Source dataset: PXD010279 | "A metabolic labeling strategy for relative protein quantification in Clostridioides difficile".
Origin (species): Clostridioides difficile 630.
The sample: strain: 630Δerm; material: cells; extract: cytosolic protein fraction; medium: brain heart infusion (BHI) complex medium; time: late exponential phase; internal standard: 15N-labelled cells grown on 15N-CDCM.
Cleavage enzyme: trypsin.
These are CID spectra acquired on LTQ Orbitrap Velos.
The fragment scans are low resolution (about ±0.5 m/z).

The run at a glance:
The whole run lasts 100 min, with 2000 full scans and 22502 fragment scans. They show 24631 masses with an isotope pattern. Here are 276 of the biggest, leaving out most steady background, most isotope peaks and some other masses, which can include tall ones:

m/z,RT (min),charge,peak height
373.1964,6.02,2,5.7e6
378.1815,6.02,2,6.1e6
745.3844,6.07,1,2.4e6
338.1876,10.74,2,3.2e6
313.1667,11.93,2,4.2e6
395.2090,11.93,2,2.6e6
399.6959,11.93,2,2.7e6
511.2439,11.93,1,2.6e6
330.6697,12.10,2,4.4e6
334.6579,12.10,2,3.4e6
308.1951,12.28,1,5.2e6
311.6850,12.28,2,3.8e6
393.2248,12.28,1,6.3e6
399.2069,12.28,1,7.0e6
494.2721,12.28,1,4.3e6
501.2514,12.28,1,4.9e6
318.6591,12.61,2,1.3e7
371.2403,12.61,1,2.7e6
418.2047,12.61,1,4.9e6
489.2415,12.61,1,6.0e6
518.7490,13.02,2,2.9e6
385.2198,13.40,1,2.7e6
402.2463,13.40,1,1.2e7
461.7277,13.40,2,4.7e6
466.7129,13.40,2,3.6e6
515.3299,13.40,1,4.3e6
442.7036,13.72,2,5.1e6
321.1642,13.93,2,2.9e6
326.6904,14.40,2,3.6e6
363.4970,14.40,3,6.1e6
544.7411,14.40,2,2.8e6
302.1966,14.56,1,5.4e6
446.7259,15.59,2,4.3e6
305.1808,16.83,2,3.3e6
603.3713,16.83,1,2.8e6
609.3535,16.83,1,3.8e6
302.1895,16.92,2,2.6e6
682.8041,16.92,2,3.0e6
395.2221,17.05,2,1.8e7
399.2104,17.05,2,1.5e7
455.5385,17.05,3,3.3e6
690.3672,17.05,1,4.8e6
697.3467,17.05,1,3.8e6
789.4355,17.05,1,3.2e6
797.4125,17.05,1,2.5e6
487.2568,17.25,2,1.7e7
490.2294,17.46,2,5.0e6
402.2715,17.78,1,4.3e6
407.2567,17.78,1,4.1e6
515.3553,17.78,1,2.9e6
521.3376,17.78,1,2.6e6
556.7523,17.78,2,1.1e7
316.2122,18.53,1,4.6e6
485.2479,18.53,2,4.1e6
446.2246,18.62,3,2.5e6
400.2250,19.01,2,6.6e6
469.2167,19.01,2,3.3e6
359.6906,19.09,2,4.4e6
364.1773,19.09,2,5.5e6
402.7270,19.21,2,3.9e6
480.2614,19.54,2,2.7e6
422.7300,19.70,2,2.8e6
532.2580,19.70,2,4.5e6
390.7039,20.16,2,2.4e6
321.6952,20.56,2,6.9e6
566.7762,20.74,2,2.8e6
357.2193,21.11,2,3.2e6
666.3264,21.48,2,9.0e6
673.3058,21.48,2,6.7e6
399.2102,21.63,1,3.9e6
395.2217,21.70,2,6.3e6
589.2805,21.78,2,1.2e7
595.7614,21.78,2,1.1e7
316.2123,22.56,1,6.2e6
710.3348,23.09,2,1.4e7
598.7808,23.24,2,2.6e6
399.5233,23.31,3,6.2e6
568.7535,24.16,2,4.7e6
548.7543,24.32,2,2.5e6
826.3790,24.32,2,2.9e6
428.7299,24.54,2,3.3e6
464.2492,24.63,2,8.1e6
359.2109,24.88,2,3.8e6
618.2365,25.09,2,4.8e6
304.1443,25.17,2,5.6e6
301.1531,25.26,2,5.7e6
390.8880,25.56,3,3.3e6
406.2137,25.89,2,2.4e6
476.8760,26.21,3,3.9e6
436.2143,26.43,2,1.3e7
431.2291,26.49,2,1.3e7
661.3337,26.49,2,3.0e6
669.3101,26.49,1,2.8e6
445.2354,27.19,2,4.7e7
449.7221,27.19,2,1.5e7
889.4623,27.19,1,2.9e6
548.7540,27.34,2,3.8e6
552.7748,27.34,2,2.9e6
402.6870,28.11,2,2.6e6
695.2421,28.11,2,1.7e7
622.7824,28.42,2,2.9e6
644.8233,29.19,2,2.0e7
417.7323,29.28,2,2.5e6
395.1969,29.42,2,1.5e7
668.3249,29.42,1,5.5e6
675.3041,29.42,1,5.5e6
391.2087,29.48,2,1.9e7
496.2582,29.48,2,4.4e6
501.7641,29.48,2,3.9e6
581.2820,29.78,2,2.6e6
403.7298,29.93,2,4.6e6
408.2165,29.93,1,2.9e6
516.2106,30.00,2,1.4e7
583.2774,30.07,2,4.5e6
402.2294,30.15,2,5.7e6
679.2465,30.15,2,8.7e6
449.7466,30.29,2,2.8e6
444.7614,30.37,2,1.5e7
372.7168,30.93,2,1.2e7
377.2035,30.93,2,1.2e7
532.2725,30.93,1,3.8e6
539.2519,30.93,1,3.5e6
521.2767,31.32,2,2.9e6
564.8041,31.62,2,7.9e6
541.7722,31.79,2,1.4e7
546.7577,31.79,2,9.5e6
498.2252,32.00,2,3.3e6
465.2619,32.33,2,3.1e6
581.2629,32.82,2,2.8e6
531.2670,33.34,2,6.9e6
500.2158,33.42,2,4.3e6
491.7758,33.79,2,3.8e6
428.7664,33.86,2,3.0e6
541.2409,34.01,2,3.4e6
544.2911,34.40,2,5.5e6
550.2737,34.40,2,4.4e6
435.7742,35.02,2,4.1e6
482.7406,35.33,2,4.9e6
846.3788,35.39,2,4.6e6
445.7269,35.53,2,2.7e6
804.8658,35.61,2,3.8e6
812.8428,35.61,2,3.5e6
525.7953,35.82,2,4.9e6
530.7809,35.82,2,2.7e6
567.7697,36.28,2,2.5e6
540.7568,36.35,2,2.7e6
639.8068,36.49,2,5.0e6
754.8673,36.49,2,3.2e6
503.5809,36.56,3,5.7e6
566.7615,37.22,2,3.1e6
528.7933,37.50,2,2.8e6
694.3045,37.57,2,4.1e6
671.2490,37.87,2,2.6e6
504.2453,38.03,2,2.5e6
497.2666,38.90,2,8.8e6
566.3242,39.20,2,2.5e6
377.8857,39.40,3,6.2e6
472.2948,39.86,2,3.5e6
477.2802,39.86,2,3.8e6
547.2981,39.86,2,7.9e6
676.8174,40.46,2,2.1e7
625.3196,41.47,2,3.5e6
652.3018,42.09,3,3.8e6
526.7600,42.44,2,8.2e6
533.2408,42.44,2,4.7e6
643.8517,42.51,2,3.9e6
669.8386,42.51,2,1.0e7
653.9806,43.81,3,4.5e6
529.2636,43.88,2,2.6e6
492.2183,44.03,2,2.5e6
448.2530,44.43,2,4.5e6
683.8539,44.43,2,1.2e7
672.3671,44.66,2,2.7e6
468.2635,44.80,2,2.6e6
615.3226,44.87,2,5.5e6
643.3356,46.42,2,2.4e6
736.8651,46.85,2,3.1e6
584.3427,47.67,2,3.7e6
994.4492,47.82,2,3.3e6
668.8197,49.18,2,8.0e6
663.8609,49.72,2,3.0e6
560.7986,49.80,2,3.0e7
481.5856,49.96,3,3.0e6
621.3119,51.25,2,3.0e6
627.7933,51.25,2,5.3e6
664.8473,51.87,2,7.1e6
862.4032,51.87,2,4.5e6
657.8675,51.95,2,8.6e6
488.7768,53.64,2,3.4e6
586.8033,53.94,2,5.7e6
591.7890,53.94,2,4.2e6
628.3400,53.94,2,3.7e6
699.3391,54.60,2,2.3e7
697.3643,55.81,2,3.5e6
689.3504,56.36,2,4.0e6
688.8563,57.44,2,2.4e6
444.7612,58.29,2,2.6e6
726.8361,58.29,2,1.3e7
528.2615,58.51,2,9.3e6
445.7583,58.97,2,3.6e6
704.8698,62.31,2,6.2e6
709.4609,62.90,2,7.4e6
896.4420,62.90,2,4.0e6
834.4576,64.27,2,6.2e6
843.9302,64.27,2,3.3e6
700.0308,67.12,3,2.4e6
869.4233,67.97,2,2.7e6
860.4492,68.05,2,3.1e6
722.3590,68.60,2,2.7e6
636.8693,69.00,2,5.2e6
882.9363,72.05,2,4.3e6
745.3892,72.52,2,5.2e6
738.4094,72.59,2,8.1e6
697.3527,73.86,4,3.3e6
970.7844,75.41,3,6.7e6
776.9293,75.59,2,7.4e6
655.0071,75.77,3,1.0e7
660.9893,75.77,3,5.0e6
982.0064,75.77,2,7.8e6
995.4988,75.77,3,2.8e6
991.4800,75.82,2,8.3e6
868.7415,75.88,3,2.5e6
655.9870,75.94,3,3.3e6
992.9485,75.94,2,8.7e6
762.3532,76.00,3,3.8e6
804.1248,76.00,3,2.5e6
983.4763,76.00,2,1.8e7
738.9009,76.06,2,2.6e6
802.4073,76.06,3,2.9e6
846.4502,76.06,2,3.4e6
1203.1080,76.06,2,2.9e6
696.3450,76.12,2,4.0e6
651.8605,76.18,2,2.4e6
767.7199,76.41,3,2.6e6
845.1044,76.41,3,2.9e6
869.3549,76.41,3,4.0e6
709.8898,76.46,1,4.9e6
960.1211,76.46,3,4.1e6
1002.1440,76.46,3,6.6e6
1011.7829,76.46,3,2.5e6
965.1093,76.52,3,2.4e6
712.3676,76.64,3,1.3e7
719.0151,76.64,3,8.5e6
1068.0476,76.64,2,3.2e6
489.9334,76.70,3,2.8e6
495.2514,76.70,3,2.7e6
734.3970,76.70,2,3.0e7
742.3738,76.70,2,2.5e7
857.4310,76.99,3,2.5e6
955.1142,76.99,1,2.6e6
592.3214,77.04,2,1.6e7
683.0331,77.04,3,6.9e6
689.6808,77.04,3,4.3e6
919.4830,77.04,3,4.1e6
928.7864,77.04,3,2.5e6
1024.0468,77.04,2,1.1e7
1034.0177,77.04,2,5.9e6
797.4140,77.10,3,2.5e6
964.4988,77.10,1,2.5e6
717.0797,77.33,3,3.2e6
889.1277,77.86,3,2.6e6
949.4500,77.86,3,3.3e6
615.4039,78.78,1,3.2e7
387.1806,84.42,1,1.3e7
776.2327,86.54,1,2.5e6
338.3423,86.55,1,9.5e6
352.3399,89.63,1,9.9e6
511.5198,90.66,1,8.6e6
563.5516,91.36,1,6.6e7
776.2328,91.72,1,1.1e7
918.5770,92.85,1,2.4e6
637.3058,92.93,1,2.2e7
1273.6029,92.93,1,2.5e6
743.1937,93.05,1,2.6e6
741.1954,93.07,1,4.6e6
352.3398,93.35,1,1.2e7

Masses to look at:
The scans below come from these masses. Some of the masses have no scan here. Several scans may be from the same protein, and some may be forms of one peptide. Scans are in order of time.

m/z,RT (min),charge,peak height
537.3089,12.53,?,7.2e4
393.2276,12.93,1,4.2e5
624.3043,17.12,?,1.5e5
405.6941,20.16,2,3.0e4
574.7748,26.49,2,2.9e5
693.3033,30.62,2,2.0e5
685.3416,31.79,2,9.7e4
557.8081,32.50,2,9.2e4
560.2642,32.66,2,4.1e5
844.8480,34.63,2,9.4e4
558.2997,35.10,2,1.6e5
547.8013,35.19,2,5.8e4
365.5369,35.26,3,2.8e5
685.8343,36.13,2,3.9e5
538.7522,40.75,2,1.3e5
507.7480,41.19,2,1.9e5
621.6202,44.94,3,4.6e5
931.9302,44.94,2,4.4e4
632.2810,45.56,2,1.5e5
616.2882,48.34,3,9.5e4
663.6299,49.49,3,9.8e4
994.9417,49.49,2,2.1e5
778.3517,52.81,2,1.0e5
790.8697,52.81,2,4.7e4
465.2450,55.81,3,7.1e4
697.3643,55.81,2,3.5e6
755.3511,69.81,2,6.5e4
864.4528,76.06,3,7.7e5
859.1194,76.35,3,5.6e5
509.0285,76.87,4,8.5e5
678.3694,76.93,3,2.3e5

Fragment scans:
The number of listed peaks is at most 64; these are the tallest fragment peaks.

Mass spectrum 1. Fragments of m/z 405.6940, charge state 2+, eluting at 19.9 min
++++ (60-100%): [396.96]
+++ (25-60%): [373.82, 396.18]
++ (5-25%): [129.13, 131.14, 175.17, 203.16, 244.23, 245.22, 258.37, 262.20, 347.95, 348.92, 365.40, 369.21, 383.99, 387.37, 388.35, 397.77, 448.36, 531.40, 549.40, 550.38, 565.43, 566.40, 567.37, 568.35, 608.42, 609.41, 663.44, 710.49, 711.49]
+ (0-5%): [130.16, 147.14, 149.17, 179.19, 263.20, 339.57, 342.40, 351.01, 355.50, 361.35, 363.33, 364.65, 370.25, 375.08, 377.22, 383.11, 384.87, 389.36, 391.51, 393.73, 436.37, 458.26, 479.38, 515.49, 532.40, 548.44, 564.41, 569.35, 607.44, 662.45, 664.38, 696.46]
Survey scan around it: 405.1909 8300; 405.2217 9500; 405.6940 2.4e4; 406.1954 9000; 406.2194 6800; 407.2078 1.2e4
Ranked matches: {"M(ox)NTGFPK": "high"}
Source protein: 6-phospho-beta-glucosidase (CD630_08180, Q18A15)
Fragment annotation:
147.14 → y1
244.23 → y2
448.36 → y4
549.40 → y5
663.44 → y6
262.20 → b2
664.38 → b6
129.13 → y1-H2O
531.40 → y5-H2O
396.96 → prec-H2O²⁺

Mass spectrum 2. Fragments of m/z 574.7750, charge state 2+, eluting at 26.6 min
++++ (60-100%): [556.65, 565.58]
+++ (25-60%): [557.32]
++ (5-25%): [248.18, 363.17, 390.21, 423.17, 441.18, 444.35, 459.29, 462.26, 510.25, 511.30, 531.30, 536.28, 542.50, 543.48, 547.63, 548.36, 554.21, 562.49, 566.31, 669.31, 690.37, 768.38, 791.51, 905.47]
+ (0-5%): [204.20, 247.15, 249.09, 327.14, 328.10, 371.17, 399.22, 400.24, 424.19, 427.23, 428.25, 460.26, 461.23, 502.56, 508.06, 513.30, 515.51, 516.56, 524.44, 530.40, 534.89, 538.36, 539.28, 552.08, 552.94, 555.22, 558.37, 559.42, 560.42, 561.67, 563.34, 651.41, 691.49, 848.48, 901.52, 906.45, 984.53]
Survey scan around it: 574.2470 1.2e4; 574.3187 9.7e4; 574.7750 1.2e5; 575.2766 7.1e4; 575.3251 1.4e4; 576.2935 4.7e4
Ranked matches: {"ENGGTLDVDTK": "very high"}
Source protein: Formate acetyltransferase (plfB, Q189V5)
Fragment annotation:
248.18 → y2
363.17 → y3
462.26 → y4
690.37 → y6
791.51 → y7
848.48 → y8
905.47 → y9
459.29 → b5
901.52 → b9
441.18 → b5-H2O
554.21 → b6-H2O
669.31 → b7-H2O
768.38 → b8-H2O
984.53 → b10-H2O
565.58 → prec-H2O²⁺
460.26 → b5 iso1
691.49 → y6 iso1
906.45 → y9 iso1

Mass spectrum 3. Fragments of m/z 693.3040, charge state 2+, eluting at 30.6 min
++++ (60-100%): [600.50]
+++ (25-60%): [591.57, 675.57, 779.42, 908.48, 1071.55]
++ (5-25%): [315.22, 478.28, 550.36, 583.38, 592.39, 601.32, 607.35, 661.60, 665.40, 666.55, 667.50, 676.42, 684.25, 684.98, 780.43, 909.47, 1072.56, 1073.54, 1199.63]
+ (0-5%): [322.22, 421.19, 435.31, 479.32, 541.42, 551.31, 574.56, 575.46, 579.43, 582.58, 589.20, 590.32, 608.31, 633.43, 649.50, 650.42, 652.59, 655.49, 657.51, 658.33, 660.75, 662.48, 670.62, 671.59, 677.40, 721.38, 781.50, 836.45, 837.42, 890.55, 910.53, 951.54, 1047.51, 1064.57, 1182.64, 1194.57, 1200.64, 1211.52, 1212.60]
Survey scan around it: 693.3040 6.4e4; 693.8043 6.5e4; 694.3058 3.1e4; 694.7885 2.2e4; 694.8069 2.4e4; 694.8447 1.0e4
Ranked matches: {"SVQYENDDLM(ox)R": "very high"}
Source protein: Formate acetyltransferase (plfB, Q189V5)
Fragment annotation:
322.22 → y2
435.31 → y3
550.36 → y4
665.40 → y5
779.42 → y6
908.48 → y7
1071.55 → y8
1199.63 → y9
600.50 → y9²⁺
315.22 → b3
478.28 → b4
607.35 → b5
721.38 → b6
836.45 → b7
951.54 → b8
1064.57 → b9
1211.52 → b10
890.55 → y7-H2O
1182.64 → y9-NH3
591.57 → y9-H2O²⁺
1047.51 → b9-NH3
1194.57 → b10-NH3
579.43 → a5
684.25 → prec-H2O²⁺
551.31 → y4 iso1
608.31 → b5 iso1
780.43 → y6 iso1
837.42 → b7 iso1
909.47 → y7 iso1
1072.56 → y8 iso1
1200.64 → y9 iso1

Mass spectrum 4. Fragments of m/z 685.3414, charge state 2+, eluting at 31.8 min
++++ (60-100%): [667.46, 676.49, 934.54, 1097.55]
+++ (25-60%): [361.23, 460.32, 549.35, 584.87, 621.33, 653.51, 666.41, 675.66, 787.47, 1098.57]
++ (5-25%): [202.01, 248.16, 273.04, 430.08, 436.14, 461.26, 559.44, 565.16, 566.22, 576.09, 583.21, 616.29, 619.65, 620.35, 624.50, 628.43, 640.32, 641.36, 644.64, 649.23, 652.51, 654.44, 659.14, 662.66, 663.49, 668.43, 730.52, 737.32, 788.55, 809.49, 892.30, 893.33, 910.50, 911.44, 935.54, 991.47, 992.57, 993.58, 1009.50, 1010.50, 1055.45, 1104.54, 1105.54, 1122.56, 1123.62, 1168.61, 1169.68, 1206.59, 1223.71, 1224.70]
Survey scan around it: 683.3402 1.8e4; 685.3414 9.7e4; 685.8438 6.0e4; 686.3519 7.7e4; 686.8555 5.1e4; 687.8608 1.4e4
Ranked matches: {"NSAYM(ox)GNGVVLTK": "very high"}
Source protein: M18 family aminopeptidase (CD630_10720, Q18AS5)
Fragment annotation:
248.16 → y2
361.23 → y3
460.32 → y4
559.44 → y5
616.29 → y6
730.52 → y7
787.47 → y8
934.54 → y9
1097.55 → y10
549.35 → y10²⁺
1168.61 → y11
584.87 → y11²⁺
628.43 → y12²⁺
202.01 → b2
273.04 → b3
436.14 → b4
583.21 → b5
640.32 → b6
910.50 → b9
1009.50 → b10
1122.56 → b11
1223.71 → b12
565.16 → b5-H2O
566.22 → b5-NH3
737.32 → b7-NH3
892.30 → b9-H2O
893.33 → b9-NH3
991.47 → b10-H2O
1104.54 → b11-H2O
1105.54 → b11-NH3
1206.59 → b12-NH3
676.49 → prec-H2O²⁺
461.26 → y4 iso1
788.55 → y8 iso1
911.44 → b9 iso1
935.54 → y9 iso1
1010.50 → b10 iso1
1098.57 → y10 iso1
1123.62 → b11 iso1
1169.68 → y11 iso1
1224.70 → b12 iso1

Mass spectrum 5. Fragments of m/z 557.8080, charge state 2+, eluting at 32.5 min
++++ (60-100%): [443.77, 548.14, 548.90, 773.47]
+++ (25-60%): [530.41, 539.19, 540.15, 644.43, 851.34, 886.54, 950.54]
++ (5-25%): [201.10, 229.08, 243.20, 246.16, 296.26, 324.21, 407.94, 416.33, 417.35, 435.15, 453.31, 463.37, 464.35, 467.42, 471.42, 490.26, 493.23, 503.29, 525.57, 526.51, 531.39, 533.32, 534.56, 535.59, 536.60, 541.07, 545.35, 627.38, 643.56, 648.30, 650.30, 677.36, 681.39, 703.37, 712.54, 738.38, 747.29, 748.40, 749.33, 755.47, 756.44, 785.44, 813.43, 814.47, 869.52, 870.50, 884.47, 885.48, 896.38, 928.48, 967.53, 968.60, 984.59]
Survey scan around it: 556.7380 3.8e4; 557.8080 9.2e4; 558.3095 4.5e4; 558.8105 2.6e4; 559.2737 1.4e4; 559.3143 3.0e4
Ranked matches: {"EVIENNGIVK": "very high"}
Source protein: 6-phospho-beta-glucosidase (CD630_08180, Q18A15)
Fragment annotation:
246.16 → y2
416.33 → y4
530.41 → y5
644.43 → y6
773.47 → y7
886.54 → y8
443.77 → y8²⁺
229.08 → b2
471.42 → b4
756.44 → b7
627.38 → y6-NH3
755.47 → y7-H2O
967.53 → y9-H2O
324.21 → b3-H2O
453.31 → b4-H2O
681.39 → b6-H2O
738.38 → b7-H2O
950.54 → b9-H2O
201.10 → a2
548.90 → prec-H2O²⁺
531.39 → y5 iso1

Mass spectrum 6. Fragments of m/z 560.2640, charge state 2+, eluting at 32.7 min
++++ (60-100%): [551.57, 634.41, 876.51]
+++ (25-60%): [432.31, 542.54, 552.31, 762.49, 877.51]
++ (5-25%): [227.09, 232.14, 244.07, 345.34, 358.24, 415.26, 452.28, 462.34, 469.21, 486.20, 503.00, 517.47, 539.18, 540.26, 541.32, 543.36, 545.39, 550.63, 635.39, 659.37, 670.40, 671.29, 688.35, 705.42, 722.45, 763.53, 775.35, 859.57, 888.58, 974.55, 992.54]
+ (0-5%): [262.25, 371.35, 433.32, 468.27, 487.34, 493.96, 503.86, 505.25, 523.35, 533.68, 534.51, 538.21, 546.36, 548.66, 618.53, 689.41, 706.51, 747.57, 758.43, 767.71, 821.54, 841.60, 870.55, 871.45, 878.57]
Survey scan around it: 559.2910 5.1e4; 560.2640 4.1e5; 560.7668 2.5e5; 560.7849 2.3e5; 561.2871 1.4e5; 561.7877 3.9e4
Ranked matches: {"DQNGAAMSLGR": "very high"}
Source protein: Formate acetyltransferase (plfB, Q189V5)
Fragment annotation:
232.14 → y2
345.34 → y3
432.31 → y4
634.41 → y6
705.42 → y7
762.49 → y8
876.51 → y9
503.00 → y10²⁺
244.07 → b2
358.24 → b3
486.20 → b5
688.35 → b7
775.35 → b8
888.58 → b9
545.39 → y5-H2O
227.09 → b2-NH3
468.27 → b5-H2O
469.21 → b5-NH3
539.18 → b6-H2O
540.26 → b6-NH3
670.40 → b7-H2O
671.29 → b7-NH3
758.43 → b8-NH3
871.45 → b9-NH3
551.57 → prec-H2O²⁺
433.32 → y4 iso1
487.34 → b5 iso1
541.32 → b6-NH3 iso1
635.39 → y6 iso1
689.41 → b7 iso1
706.51 → y7 iso1
763.53 → y8 iso1
877.51 → y9 iso1

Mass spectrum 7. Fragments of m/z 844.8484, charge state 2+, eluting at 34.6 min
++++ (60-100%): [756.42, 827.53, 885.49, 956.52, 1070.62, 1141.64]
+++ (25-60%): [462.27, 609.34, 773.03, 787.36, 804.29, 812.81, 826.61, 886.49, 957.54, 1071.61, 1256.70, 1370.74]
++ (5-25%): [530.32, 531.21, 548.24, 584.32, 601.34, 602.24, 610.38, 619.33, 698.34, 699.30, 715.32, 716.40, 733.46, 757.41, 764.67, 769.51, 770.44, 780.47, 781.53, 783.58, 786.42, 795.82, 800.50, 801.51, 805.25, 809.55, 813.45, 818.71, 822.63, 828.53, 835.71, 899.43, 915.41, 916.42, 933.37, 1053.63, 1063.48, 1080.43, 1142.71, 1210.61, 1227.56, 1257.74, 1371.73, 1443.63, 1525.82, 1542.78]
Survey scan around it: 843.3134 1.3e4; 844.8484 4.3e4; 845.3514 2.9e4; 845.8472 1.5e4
Ranked matches: {"SGC(pam)NDANAEFM(ox)SEVK": "very high"}
Source protein: M18 family aminopeptidase (CD630_10720, Q18AS5)
Fragment annotation:
462.27 → y4
609.34 → y5
756.42 → y6
885.49 → y7
956.52 → y8
1070.62 → y9
1141.64 → y10
1256.70 → y11
1370.74 → y12
773.03 → y13²⁺
801.51 → y14²⁺
548.24 → b5
619.33 → b6
733.46 → b7
804.29 → b8
933.37 → b9
1080.43 → b10
1227.56 → b11
1443.63 → b13
1542.78 → b14
1053.63 → y9-NH3
530.32 → b5-H2O
601.34 → b6-H2O
602.24 → b6-NH3
715.32 → b7-H2O
716.40 → b7-NH3
786.42 → b8-H2O
787.36 → b8-NH3
915.41 → b9-H2O
916.42 → b9-NH3
1063.48 → b10-NH3
1210.61 → b11-NH3
610.38 → y5 iso1
757.41 → y6 iso1
805.25 → b8 iso1
886.49 → y7 iso1
957.54 → y8 iso1
1071.61 → y9 iso1
1142.71 → y10 iso1
1257.74 → y11 iso1
1371.73 → y12 iso1

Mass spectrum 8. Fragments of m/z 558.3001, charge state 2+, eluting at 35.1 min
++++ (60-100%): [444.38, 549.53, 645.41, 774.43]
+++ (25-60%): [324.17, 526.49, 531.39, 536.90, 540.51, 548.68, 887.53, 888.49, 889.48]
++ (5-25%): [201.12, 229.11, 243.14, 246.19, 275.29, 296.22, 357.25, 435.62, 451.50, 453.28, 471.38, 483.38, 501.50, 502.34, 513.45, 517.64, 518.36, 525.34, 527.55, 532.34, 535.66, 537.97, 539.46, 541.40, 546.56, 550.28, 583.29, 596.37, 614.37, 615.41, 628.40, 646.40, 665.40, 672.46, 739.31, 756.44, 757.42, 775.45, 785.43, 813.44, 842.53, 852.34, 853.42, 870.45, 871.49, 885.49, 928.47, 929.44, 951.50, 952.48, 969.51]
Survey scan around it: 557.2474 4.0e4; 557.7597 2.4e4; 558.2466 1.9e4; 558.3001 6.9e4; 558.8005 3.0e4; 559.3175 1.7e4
Compared with scan 5, this peptide measures about 0.98 Da heavier. Recurring here: that scan's b2, b4 and y2.
Ranked matches: {"EVIENN(deam)GIVK": "high"}
Source protein: 6-phospho-beta-glucosidase (CD630_08180, Q18A15)
Fragment annotation:
246.19 → y2
531.39 → y5
645.41 → y6
774.43 → y7
887.53 → y8
444.38 → y8²⁺
229.11 → b2
471.38 → b4
757.42 → b7
969.51 → b9
628.40 → y6-NH3
756.44 → y7-H2O
324.17 → b3-H2O
453.28 → b4-H2O
739.31 → b7-H2O
951.50 → b9-H2O
201.12 → a2
672.46 → a6
549.53 → prec-H2O²⁺
532.34 → y5 iso1
646.40 → y6 iso1
775.45 → y7 iso1

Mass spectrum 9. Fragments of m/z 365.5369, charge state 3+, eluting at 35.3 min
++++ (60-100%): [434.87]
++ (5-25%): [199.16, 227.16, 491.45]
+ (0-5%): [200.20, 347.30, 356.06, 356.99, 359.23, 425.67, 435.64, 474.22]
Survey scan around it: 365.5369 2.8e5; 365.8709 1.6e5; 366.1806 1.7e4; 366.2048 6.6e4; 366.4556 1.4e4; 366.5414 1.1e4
Ranked matches: {"IIGSHIDSPR": "high"}
Source protein: M18 family aminopeptidase (CD630_10720, Q18AS5)
Fragment annotation:
359.23 → y3
434.87 → y8²⁺
491.45 → y9²⁺
227.16 → b2
199.16 → a2

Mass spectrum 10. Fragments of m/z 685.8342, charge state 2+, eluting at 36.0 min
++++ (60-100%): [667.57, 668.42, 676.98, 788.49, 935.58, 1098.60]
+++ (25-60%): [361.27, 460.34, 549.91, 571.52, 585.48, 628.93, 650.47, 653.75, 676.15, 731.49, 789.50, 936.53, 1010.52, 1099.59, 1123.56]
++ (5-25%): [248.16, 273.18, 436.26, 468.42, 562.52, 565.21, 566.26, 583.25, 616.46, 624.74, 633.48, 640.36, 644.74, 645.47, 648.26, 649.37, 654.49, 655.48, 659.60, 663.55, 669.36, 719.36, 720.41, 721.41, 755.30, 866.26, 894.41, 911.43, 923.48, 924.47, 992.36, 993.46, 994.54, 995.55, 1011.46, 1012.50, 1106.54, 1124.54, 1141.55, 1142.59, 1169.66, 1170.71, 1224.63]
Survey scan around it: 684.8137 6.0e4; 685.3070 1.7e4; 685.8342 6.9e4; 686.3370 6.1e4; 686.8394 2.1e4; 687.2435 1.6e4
Against scan 4, the neutral mass is about 0.99 Da heavier. The peaks in common include scan 4's b4, b5, b6, y2, y3, y4, y6 and y12²⁺.
Ranked matches: {"NSAYM(ox)GN(deam)GVVLTK": "very high"}
Source protein: M18 family aminopeptidase (CD630_10720, Q18AS5)
Fragment annotation:
248.16 → y2
361.27 → y3
460.34 → y4
616.46 → y6
731.49 → y7
788.49 → y8
935.58 → y9
468.42 → y9²⁺
1098.60 → y10
549.91 → y10²⁺
1169.66 → y11
585.48 → y11²⁺
628.93 → y12²⁺
273.18 → b3
436.26 → b4
583.25 → b5
640.36 → b6
755.30 → b7
911.43 → b9
1010.52 → b10
1123.56 → b11
1224.63 → b12
565.21 → b5-H2O
566.26 → b5-NH3
894.41 → b9-NH3
993.46 → b10-NH3
1106.54 → b11-NH3
676.98 → prec-H2O²⁺
789.50 → y8 iso1
936.53 → y9 iso1
1011.46 → b10 iso1
1099.59 → y10 iso1
1124.54 → b11 iso1
1170.71 → y11 iso1

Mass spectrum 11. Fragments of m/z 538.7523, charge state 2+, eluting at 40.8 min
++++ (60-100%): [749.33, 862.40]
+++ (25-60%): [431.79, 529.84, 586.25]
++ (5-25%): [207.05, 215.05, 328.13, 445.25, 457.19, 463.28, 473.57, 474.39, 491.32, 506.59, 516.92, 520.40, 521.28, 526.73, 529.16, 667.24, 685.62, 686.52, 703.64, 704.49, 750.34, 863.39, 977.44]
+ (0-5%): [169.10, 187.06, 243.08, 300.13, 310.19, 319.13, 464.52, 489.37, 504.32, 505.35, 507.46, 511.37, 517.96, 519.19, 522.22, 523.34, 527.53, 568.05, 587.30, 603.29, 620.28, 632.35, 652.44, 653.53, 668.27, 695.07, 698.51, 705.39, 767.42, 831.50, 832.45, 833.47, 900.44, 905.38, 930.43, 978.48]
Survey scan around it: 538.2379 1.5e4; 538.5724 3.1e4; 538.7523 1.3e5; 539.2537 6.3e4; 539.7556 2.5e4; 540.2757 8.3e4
Ranked matches: {"VDIYEM(ox)YK": "very high"}
Source protein: M18 family aminopeptidase (CD630_10720, Q18AS5)
Fragment annotation:
457.19 → y3
586.25 → y4
749.33 → y5
862.40 → y6
431.79 → y6²⁺
977.44 → y7
215.05 → b2
328.13 → b3
491.32 → b4
620.28 → b5
767.42 → b6
930.43 → b7
187.06 → a2
300.13 → a3
463.28 → a4
529.84 → prec-H2O²⁺
587.30 → y4 iso1
750.34 → y5 iso1
863.39 → y6 iso1
978.48 → y7 iso1

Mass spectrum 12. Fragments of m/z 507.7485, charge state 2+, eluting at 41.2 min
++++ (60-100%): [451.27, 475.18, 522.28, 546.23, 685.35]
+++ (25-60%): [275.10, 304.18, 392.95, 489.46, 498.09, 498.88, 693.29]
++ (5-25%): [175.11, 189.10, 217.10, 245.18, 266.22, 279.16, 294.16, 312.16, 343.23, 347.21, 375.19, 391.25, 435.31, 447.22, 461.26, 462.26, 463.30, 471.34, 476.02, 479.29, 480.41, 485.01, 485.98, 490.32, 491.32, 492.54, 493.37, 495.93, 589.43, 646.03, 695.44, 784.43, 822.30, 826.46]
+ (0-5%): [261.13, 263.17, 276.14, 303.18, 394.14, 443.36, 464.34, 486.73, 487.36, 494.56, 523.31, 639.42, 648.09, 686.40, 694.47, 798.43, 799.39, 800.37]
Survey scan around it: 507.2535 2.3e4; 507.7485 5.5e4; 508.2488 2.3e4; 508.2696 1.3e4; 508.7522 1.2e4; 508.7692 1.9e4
Ranked matches: {"ETVYAFER": "very high"}
Source protein: 6-phospho-beta-glucosidase (CD630_08180, Q18A15)
Fragment annotation:
175.11 → y1
304.18 → y2
451.27 → y3
522.28 → y4
685.35 → y5
343.23 → y5²⁺
784.43 → y6
392.95 → y6²⁺
493.37 → b4
312.16 → b3-H2O
475.18 → b4-H2O
546.23 → b5-H2O
693.29 → b6-H2O
822.30 → b7-H2O
498.88 → prec-H2O²⁺
476.02 → b4-H2O iso1
494.56 → b4 iso1
523.31 → y4 iso1
686.40 → y5 iso1
694.47 → b6-H2O iso1

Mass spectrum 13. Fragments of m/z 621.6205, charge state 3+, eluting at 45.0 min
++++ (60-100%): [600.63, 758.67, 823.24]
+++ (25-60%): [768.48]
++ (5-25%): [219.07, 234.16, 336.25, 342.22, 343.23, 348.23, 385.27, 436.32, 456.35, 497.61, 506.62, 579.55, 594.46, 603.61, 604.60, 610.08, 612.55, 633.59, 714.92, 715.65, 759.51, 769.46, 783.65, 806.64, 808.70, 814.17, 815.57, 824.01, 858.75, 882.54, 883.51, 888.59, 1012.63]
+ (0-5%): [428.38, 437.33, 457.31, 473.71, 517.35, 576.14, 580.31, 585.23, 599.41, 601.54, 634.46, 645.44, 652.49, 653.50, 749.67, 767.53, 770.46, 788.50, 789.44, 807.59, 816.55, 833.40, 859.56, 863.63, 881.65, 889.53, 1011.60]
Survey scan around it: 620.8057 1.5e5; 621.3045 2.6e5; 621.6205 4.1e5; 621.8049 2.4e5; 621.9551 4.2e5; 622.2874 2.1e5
Ranked matches: {"M(ox)AESYGFDISKPATN(deam)SK": "high"}
Source protein: Formate acetyltransferase (plfB, Q189V5)
Fragment annotation:
234.16 → y2
833.40 → y8
604.60 → y11²⁺
633.59 → y12²⁺
714.92 → y13²⁺
758.67 → y14²⁺
823.24 → y15²⁺
219.07 → b2
348.23 → b3
815.57 → b15²⁺
858.75 → y16²⁺ or b16²⁺

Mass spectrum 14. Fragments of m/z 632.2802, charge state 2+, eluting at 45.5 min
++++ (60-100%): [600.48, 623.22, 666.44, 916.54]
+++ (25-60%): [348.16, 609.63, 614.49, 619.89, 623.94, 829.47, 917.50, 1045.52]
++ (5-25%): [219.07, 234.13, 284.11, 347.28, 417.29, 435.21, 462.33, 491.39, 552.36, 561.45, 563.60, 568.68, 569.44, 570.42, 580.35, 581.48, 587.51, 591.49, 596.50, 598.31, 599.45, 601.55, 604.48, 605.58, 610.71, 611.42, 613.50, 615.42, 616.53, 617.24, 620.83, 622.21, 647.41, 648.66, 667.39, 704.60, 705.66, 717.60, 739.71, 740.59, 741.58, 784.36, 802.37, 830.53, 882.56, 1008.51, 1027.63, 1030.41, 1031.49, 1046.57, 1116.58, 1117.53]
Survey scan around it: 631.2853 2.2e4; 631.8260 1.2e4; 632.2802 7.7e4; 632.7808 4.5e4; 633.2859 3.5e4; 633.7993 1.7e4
Against scan 13, the neutral mass is about 599.29 Da lighter. The peaks in common include scan 13's b2, b3 and y2.
Ranked matches: {"M(ox)AESYGFDISK": "very high"}
Source protein: Formate acetyltransferase (plfB, Q189V5)
Fragment annotation:
234.13 → y2
347.28 → y3
462.33 → y4
666.44 → y6
829.47 → y7
916.54 → y8
1045.52 → y9
1116.58 → y10
219.07 → b2
348.16 → b3
435.21 → b4
598.31 → b5
802.37 → b7
1030.41 → b9
417.29 → b4-H2O
580.35 → b5-H2O
784.36 → b7-H2O
623.22 → prec-H2O²⁺
581.48 → b5-H2O iso1
667.39 → y6 iso1
830.53 → y7 iso1
1031.49 → b9 iso1
1046.57 → y9 iso1

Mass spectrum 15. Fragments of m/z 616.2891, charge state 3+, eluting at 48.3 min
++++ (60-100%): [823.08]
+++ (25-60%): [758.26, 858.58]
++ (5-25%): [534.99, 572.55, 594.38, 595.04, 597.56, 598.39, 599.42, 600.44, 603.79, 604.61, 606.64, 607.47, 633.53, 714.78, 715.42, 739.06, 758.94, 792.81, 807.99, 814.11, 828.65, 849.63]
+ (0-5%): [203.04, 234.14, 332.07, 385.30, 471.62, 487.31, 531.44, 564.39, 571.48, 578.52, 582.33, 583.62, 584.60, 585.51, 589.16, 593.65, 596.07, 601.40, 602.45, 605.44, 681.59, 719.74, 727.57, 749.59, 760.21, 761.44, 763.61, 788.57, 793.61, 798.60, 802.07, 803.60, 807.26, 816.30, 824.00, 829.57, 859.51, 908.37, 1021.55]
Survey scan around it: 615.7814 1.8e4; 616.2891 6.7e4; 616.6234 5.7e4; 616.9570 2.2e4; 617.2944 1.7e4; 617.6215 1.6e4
Against scan 13, this peptide measures about 15.99 Da lighter. Recurring here: scan 13's y2, y11²⁺, y12²⁺, y13²⁺, y14²⁺ and y15²⁺. Shifted by that mass: that scan's b2 to 203.04.
Ranked matches: {"MAESYGFDISKPATN(deam)SK": "high"}
Source protein: Formate acetyltransferase (plfB, Q189V5)
Fragment annotation:
234.14 → y2
531.44 → y10²⁺
604.61 → y11²⁺
633.53 → y12²⁺
714.78 → y13²⁺
758.26 → y14²⁺
823.08 → y15²⁺
858.58 → y16²⁺
203.04 → b2
582.33 → b5
814.11 → y15-H2O²⁺
606.64 → b11-H2O²⁺ or b11-NH3²⁺

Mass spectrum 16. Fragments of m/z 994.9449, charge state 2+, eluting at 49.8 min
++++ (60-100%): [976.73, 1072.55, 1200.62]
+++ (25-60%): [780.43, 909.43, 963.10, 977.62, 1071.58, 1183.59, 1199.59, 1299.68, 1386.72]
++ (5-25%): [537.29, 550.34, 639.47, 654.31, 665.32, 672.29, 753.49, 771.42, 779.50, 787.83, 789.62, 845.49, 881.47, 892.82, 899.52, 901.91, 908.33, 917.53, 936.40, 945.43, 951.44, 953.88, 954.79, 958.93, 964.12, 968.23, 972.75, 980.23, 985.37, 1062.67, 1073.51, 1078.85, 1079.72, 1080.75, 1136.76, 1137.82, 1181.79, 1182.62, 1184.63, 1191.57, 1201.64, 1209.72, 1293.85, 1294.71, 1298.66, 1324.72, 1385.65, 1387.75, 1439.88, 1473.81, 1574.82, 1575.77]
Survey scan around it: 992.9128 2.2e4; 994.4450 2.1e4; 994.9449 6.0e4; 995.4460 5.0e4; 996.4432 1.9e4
Against scan 3, this peptide measures about 603.28 Da heavier. The peaks in common include scan 3's y4 and y5. Shifted by that mass: scan 3's b6 to 1324.72 (b12 here), b7 to 1439.88 (b13 here).
Ranked matches: {"VSIDTSSVQYEN(deam)DDLM(ox)R": "very high"}
Source protein: Formate acetyltransferase (plfB, Q189V5)
Fragment annotation:
550.34 → y4
665.32 → y5
780.43 → y6
909.43 → y7
1072.55 → y8
1200.62 → y9
1299.68 → y10
1386.72 → y11
1473.81 → y12
1574.82 → y13
845.49 → y14²⁺
789.62 → b8
917.53 → b9
1080.75 → b10
1209.72 → b11
1324.72 → b12
1439.88 → b13
1182.62 → y9-H2O
1183.59 → y9-NH3
771.42 → b8-H2O
899.52 → b9-H2O
1062.67 → b10-H2O
1181.79 → a11
1073.51 → y8 iso1
1184.63 → y9-NH3 iso1
1201.64 → y9 iso1
1387.75 → y11 iso1
1575.77 → y13 iso1

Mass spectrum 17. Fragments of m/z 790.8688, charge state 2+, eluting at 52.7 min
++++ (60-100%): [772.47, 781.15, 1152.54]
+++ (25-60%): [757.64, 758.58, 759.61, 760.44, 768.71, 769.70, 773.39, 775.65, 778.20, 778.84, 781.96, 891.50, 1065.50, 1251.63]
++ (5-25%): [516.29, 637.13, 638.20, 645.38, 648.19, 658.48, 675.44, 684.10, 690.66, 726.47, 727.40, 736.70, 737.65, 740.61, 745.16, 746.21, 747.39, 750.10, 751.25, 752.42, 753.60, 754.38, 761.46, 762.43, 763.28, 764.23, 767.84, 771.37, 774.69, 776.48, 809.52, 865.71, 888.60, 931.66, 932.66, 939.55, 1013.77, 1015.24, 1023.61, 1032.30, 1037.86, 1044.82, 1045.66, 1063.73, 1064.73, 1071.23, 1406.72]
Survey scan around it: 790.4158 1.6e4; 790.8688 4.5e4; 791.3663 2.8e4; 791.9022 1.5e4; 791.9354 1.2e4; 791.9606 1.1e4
Ranked matches: {"SLEVSC(pam)MDEEVIR": "very high"}
Source protein: Formate acetyltransferase (plfB, Q189V5)
Fragment annotation:
645.38 → y5
760.44 → y6
891.50 → y7
1065.50 → y8
1152.54 → y9
1251.63 → y10
1406.72 → b12
516.29 → b5 or y4
761.46 → y6 iso1

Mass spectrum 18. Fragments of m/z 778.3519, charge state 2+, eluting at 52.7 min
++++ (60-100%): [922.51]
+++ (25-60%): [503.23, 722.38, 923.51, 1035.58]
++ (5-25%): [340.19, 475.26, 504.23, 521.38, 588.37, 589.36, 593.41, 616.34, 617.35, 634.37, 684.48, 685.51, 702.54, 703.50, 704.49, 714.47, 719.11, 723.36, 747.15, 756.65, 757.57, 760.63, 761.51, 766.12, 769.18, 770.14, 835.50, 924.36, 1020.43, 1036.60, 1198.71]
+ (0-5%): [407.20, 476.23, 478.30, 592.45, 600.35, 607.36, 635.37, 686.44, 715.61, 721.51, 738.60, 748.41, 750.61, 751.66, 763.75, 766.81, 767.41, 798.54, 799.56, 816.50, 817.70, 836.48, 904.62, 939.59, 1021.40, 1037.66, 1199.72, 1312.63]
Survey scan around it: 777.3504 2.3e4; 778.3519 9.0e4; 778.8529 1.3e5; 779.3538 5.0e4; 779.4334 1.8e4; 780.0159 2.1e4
Ranked matches: {"ENNYISIDEAMEK": "very high"}
Source protein: M18 family aminopeptidase (CD630_10720, Q18AS5)
Fragment annotation:
407.20 → y3
478.30 → y4
607.36 → y5
722.38 → y6
835.50 → y7
922.51 → y8
1035.58 → y9
1198.71 → y10
1312.63 → y11
521.38 → b4
634.37 → b5
721.51 → b6
340.19 → b3-H2O
503.23 → b4-H2O
616.34 → b5-H2O
703.50 → b6-H2O
816.50 → b7-H2O
769.18 → prec-H2O²⁺
635.37 → b5 iso1
723.36 → y6 iso1
836.48 → y7 iso1
923.51 → y8 iso1
1036.60 → y9 iso1
1199.72 → y10 iso1

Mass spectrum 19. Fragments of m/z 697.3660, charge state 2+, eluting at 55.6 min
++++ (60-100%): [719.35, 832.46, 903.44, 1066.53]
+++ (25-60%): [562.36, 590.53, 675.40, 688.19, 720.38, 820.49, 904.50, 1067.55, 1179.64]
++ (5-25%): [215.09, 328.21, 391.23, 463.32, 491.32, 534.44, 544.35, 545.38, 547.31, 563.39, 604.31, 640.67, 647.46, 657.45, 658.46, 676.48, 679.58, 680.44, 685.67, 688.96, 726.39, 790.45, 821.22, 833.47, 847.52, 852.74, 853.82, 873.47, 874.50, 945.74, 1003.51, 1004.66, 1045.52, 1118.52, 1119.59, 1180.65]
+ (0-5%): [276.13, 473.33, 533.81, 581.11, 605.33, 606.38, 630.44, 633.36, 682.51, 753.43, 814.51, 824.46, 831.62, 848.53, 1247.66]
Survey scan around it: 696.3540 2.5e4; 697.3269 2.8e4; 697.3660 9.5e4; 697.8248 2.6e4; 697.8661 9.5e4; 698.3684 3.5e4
Ranked matches: {"TLLYAIN(deam)GGVDEK": "very high"}
Source protein: Formate acetyltransferase (plfB, Q189V5)
Fragment annotation:
276.13 → y2
391.23 → y3
547.31 → y5
604.31 → y6
719.35 → y7
832.46 → y8
903.44 → y9
1066.53 → y10
533.81 → y10²⁺
1179.64 → y11
590.53 → y11²⁺
215.09 → b2
328.21 → b3
491.32 → b4
562.36 → b5
675.40 → b6
790.45 → b7
847.52 → b8
1003.51 → b10
1118.52 → b11
1247.66 → b12
814.51 → y8-H2O
544.35 → b5-H2O
657.45 → b6-H2O
463.32 → a4
534.44 → a5
647.46 → a6
688.19 → prec-H2O²⁺
545.38 → b5-H2O iso1
563.39 → b5 iso1
605.33 → y6 iso1
658.46 → b6-H2O iso1
676.48 → b6 iso1
720.38 → y7 iso1
833.47 → y8 iso1
848.53 → b8 iso1
1004.66 → b10 iso1
1067.55 → y10 iso1
1119.59 → b11 iso1
1180.65 → y11 iso1

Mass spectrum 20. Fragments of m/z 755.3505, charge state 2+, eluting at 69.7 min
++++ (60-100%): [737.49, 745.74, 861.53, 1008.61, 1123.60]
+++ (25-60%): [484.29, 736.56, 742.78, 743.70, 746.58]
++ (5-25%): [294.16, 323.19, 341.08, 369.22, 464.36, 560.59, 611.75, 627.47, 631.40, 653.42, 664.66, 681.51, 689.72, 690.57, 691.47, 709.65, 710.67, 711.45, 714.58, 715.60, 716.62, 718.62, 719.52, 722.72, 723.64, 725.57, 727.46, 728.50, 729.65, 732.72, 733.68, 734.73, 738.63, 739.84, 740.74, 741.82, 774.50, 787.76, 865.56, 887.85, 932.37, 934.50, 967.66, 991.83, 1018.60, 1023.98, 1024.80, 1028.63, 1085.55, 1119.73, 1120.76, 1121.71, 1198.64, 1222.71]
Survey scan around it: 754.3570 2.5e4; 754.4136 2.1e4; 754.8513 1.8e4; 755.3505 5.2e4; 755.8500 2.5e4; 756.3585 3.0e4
Ranked matches: {"EGTVDFSM(ox)YGLFK": "very high"}
Source protein: 6-phospho-beta-glucosidase (CD630_08180, Q18A15)
Fragment annotation:
294.16 → y2
464.36 → y4
627.47 → y5
774.50 → y6
861.53 → y7
1008.61 → y8
1123.60 → y9
1222.71 → y10
736.56 → b7
369.22 → b4-H2O
484.29 → b5-H2O
631.40 → b6-H2O
1085.55 → b10-H2O
1198.64 → b11-H2O

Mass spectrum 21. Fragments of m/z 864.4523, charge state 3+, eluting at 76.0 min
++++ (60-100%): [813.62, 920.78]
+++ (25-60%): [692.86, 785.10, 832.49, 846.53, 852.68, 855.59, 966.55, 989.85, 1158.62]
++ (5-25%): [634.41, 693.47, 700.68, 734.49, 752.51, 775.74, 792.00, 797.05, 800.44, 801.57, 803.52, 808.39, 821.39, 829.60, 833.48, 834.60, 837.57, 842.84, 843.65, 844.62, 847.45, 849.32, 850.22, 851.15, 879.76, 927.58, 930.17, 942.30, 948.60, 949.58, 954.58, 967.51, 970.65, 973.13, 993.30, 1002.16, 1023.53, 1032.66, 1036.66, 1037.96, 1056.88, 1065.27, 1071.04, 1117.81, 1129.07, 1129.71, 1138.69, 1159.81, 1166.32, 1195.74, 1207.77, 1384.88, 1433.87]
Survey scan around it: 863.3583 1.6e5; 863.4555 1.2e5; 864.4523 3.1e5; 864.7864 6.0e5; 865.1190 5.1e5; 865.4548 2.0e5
Ranked matches: {"M(ox)LNTLYTLGPSPEPNLTVLWSTK": "high"}
Source protein: Formate acetyltransferase (plfB, Q189V5)
Fragment annotation:
634.41 → y5
834.60 → y7
1158.62 → y10
1384.88 → y12
785.10 → y14²⁺
813.62 → y15²⁺
920.78 → y17²⁺
1002.16 → y18²⁺
1166.32 → y21²⁺
752.51 → b6
966.55 → b8
1023.53 → b9
1207.77 → b11
1433.87 → b13
879.76 → b16²⁺
930.17 → b17²⁺
1129.07 → b20²⁺
734.49 → b6-H2O
948.60 → b8-H2O
967.51 → b8 iso1
1159.81 → y10 iso1

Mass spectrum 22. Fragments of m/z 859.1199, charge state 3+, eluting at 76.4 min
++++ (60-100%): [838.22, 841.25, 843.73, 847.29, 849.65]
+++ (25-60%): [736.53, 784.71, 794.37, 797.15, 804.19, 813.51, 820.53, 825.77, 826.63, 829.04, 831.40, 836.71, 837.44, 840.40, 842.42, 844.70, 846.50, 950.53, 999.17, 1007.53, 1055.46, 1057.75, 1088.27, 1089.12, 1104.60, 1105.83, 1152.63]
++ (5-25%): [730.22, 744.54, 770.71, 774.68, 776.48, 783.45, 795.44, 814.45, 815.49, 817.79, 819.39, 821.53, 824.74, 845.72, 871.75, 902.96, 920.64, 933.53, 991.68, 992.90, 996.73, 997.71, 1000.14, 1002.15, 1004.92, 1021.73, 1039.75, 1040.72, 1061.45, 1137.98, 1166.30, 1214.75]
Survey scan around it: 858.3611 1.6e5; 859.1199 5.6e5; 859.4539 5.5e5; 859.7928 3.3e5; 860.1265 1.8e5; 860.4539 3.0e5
Against scan 21, the neutral mass is about 16.00 Da lighter. The peaks in common include that scan's y15²⁺, y17²⁺, y18²⁺ and y21²⁺. Moved by the same mass, divided by the ion's charge: scan 21's b8 to 950.53, b9 to 1007.53, b16²⁺ to 871.75.
Ranked matches: {"MLNTLYTLGPSPEPNLTVLWSTK": "high"}
Source protein: Formate acetyltransferase (plfB, Q189V5)
Fragment annotation:
813.51 → y15²⁺
920.64 → y17²⁺
1002.15 → y18²⁺
1166.30 → y21²⁺
837.44 → b7
950.53 → b8
1007.53 → b9
1104.60 → b10
871.75 → b16²⁺
819.39 → b7-H2O
933.53 → b8-NH3
736.53 → y13²⁺ or b6

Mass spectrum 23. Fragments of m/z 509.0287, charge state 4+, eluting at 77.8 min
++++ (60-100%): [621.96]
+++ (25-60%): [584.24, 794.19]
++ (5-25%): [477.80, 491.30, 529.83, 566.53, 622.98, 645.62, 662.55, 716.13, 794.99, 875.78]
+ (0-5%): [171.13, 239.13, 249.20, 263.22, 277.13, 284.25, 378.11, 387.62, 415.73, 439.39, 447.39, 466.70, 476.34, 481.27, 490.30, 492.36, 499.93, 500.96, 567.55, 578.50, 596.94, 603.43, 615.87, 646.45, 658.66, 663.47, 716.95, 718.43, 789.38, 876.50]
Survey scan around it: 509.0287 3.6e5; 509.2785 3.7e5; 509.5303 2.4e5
Ranked matches: {"VALYGVDALIEDKNEQKK": "very high"}
Source protein: Formate acetyltransferase (plfB, Q189V5)
Fragment annotation:
566.53 → y9²⁺
658.66 → y11²⁺
716.13 → y12²⁺
477.80 → y12³⁺
794.19 → y14²⁺
529.83 → y14³⁺
875.78 → y15²⁺
584.24 → y15³⁺
621.96 → y16³⁺
645.62 → y17³⁺
171.13 → b2
718.43 → b7
789.38 → b8

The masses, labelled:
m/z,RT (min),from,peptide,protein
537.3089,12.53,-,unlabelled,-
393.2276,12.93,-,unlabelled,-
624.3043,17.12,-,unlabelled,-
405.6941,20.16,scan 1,M(ox)NTGFPK,6-phospho-beta-glucosidase (Q18A15)
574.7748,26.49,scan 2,ENGGTLDVDTK,plfB
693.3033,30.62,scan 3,SVQYENDDLM(ox)R,plfB
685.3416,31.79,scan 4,NSAYM(ox)GNGVVLTK,M18 family aminopeptidase (Q18AS5)
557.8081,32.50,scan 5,EVIENNGIVK,6-phospho-beta-glucosidase (Q18A15)
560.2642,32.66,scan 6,DQNGAAMSLGR,plfB
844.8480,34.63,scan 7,SGC(pam)NDANAEFM(ox)SEVK,M18 family aminopeptidase (Q18AS5)
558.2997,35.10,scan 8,EVIENN(deam)GIVK,6-phospho-beta-glucosidase (Q18A15)
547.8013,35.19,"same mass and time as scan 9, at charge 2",IIGSHIDSPR,M18 family aminopeptidase (Q18AS5)
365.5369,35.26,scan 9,IIGSHIDSPR,M18 family aminopeptidase (Q18AS5)
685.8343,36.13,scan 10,NSAYM(ox)GN(deam)GVVLTK,M18 family aminopeptidase (Q18AS5)
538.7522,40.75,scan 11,VDIYEM(ox)YK,M18 family aminopeptidase (Q18AS5)
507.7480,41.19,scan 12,ETVYAFER,6-phospho-beta-glucosidase (Q18A15)
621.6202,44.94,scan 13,M(ox)AESYGFDISKPATN(deam)SK,plfB
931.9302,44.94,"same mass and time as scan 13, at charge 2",M(ox)AESYGFDISKPATN(deam)SK,plfB
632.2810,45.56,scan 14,M(ox)AESYGFDISK,plfB
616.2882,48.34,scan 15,MAESYGFDISKPATN(deam)SK,plfB
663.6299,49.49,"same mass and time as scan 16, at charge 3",VSIDTSSVQYEN(deam)DDLM(ox)R,plfB
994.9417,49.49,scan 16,VSIDTSSVQYEN(deam)DDLM(ox)R,plfB
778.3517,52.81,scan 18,ENNYISIDEAMEK,M18 family aminopeptidase (Q18AS5)
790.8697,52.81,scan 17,SLEVSC(pam)MDEEVIR,plfB
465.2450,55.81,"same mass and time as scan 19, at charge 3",TLLYAIN(deam)GGVDEK,plfB
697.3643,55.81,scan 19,TLLYAIN(deam)GGVDEK,plfB
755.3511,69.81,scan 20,EGTVDFSM(ox)YGLFK,6-phospho-beta-glucosidase (Q18A15)
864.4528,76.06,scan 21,M(ox)LNTLYTLGPSPEPNLTVLWSTK,plfB
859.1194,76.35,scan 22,MLNTLYTLGPSPEPNLTVLWSTK,plfB
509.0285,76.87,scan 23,VALYGVDALIEDKNEQKK,plfB
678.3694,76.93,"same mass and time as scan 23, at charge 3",VALYGVDALIEDKNEQKK,plfB

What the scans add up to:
- Scans 1, 5, 8, 12 and 20: 4 peptides of 6-phospho-beta-glucosidase (CD630_08180, Q18A15). These scans cover residues 1-7, 136-143, 317-329 and 459-468 of its 468 residues.
- Scans 2, 3, 6, 13, 14, 15, 16, 17, 19, 21, 22 and 23: 10 peptides of Formate acetyltransferase (plfB, Q189V5). These scans cover residues 59-69, 177-207, 225-241, 257-267, 345-367, 379-395 and 429-441 of its 743 residues.
- Scans 4, 7, 9, 10, 11 and 18: 5 peptides of M18 family aminopeptidase (CD630_10720, Q18AS5). These scans cover residues 53-65, 99-108, 356-368, 376-390 and 447-454 of its 464 residues.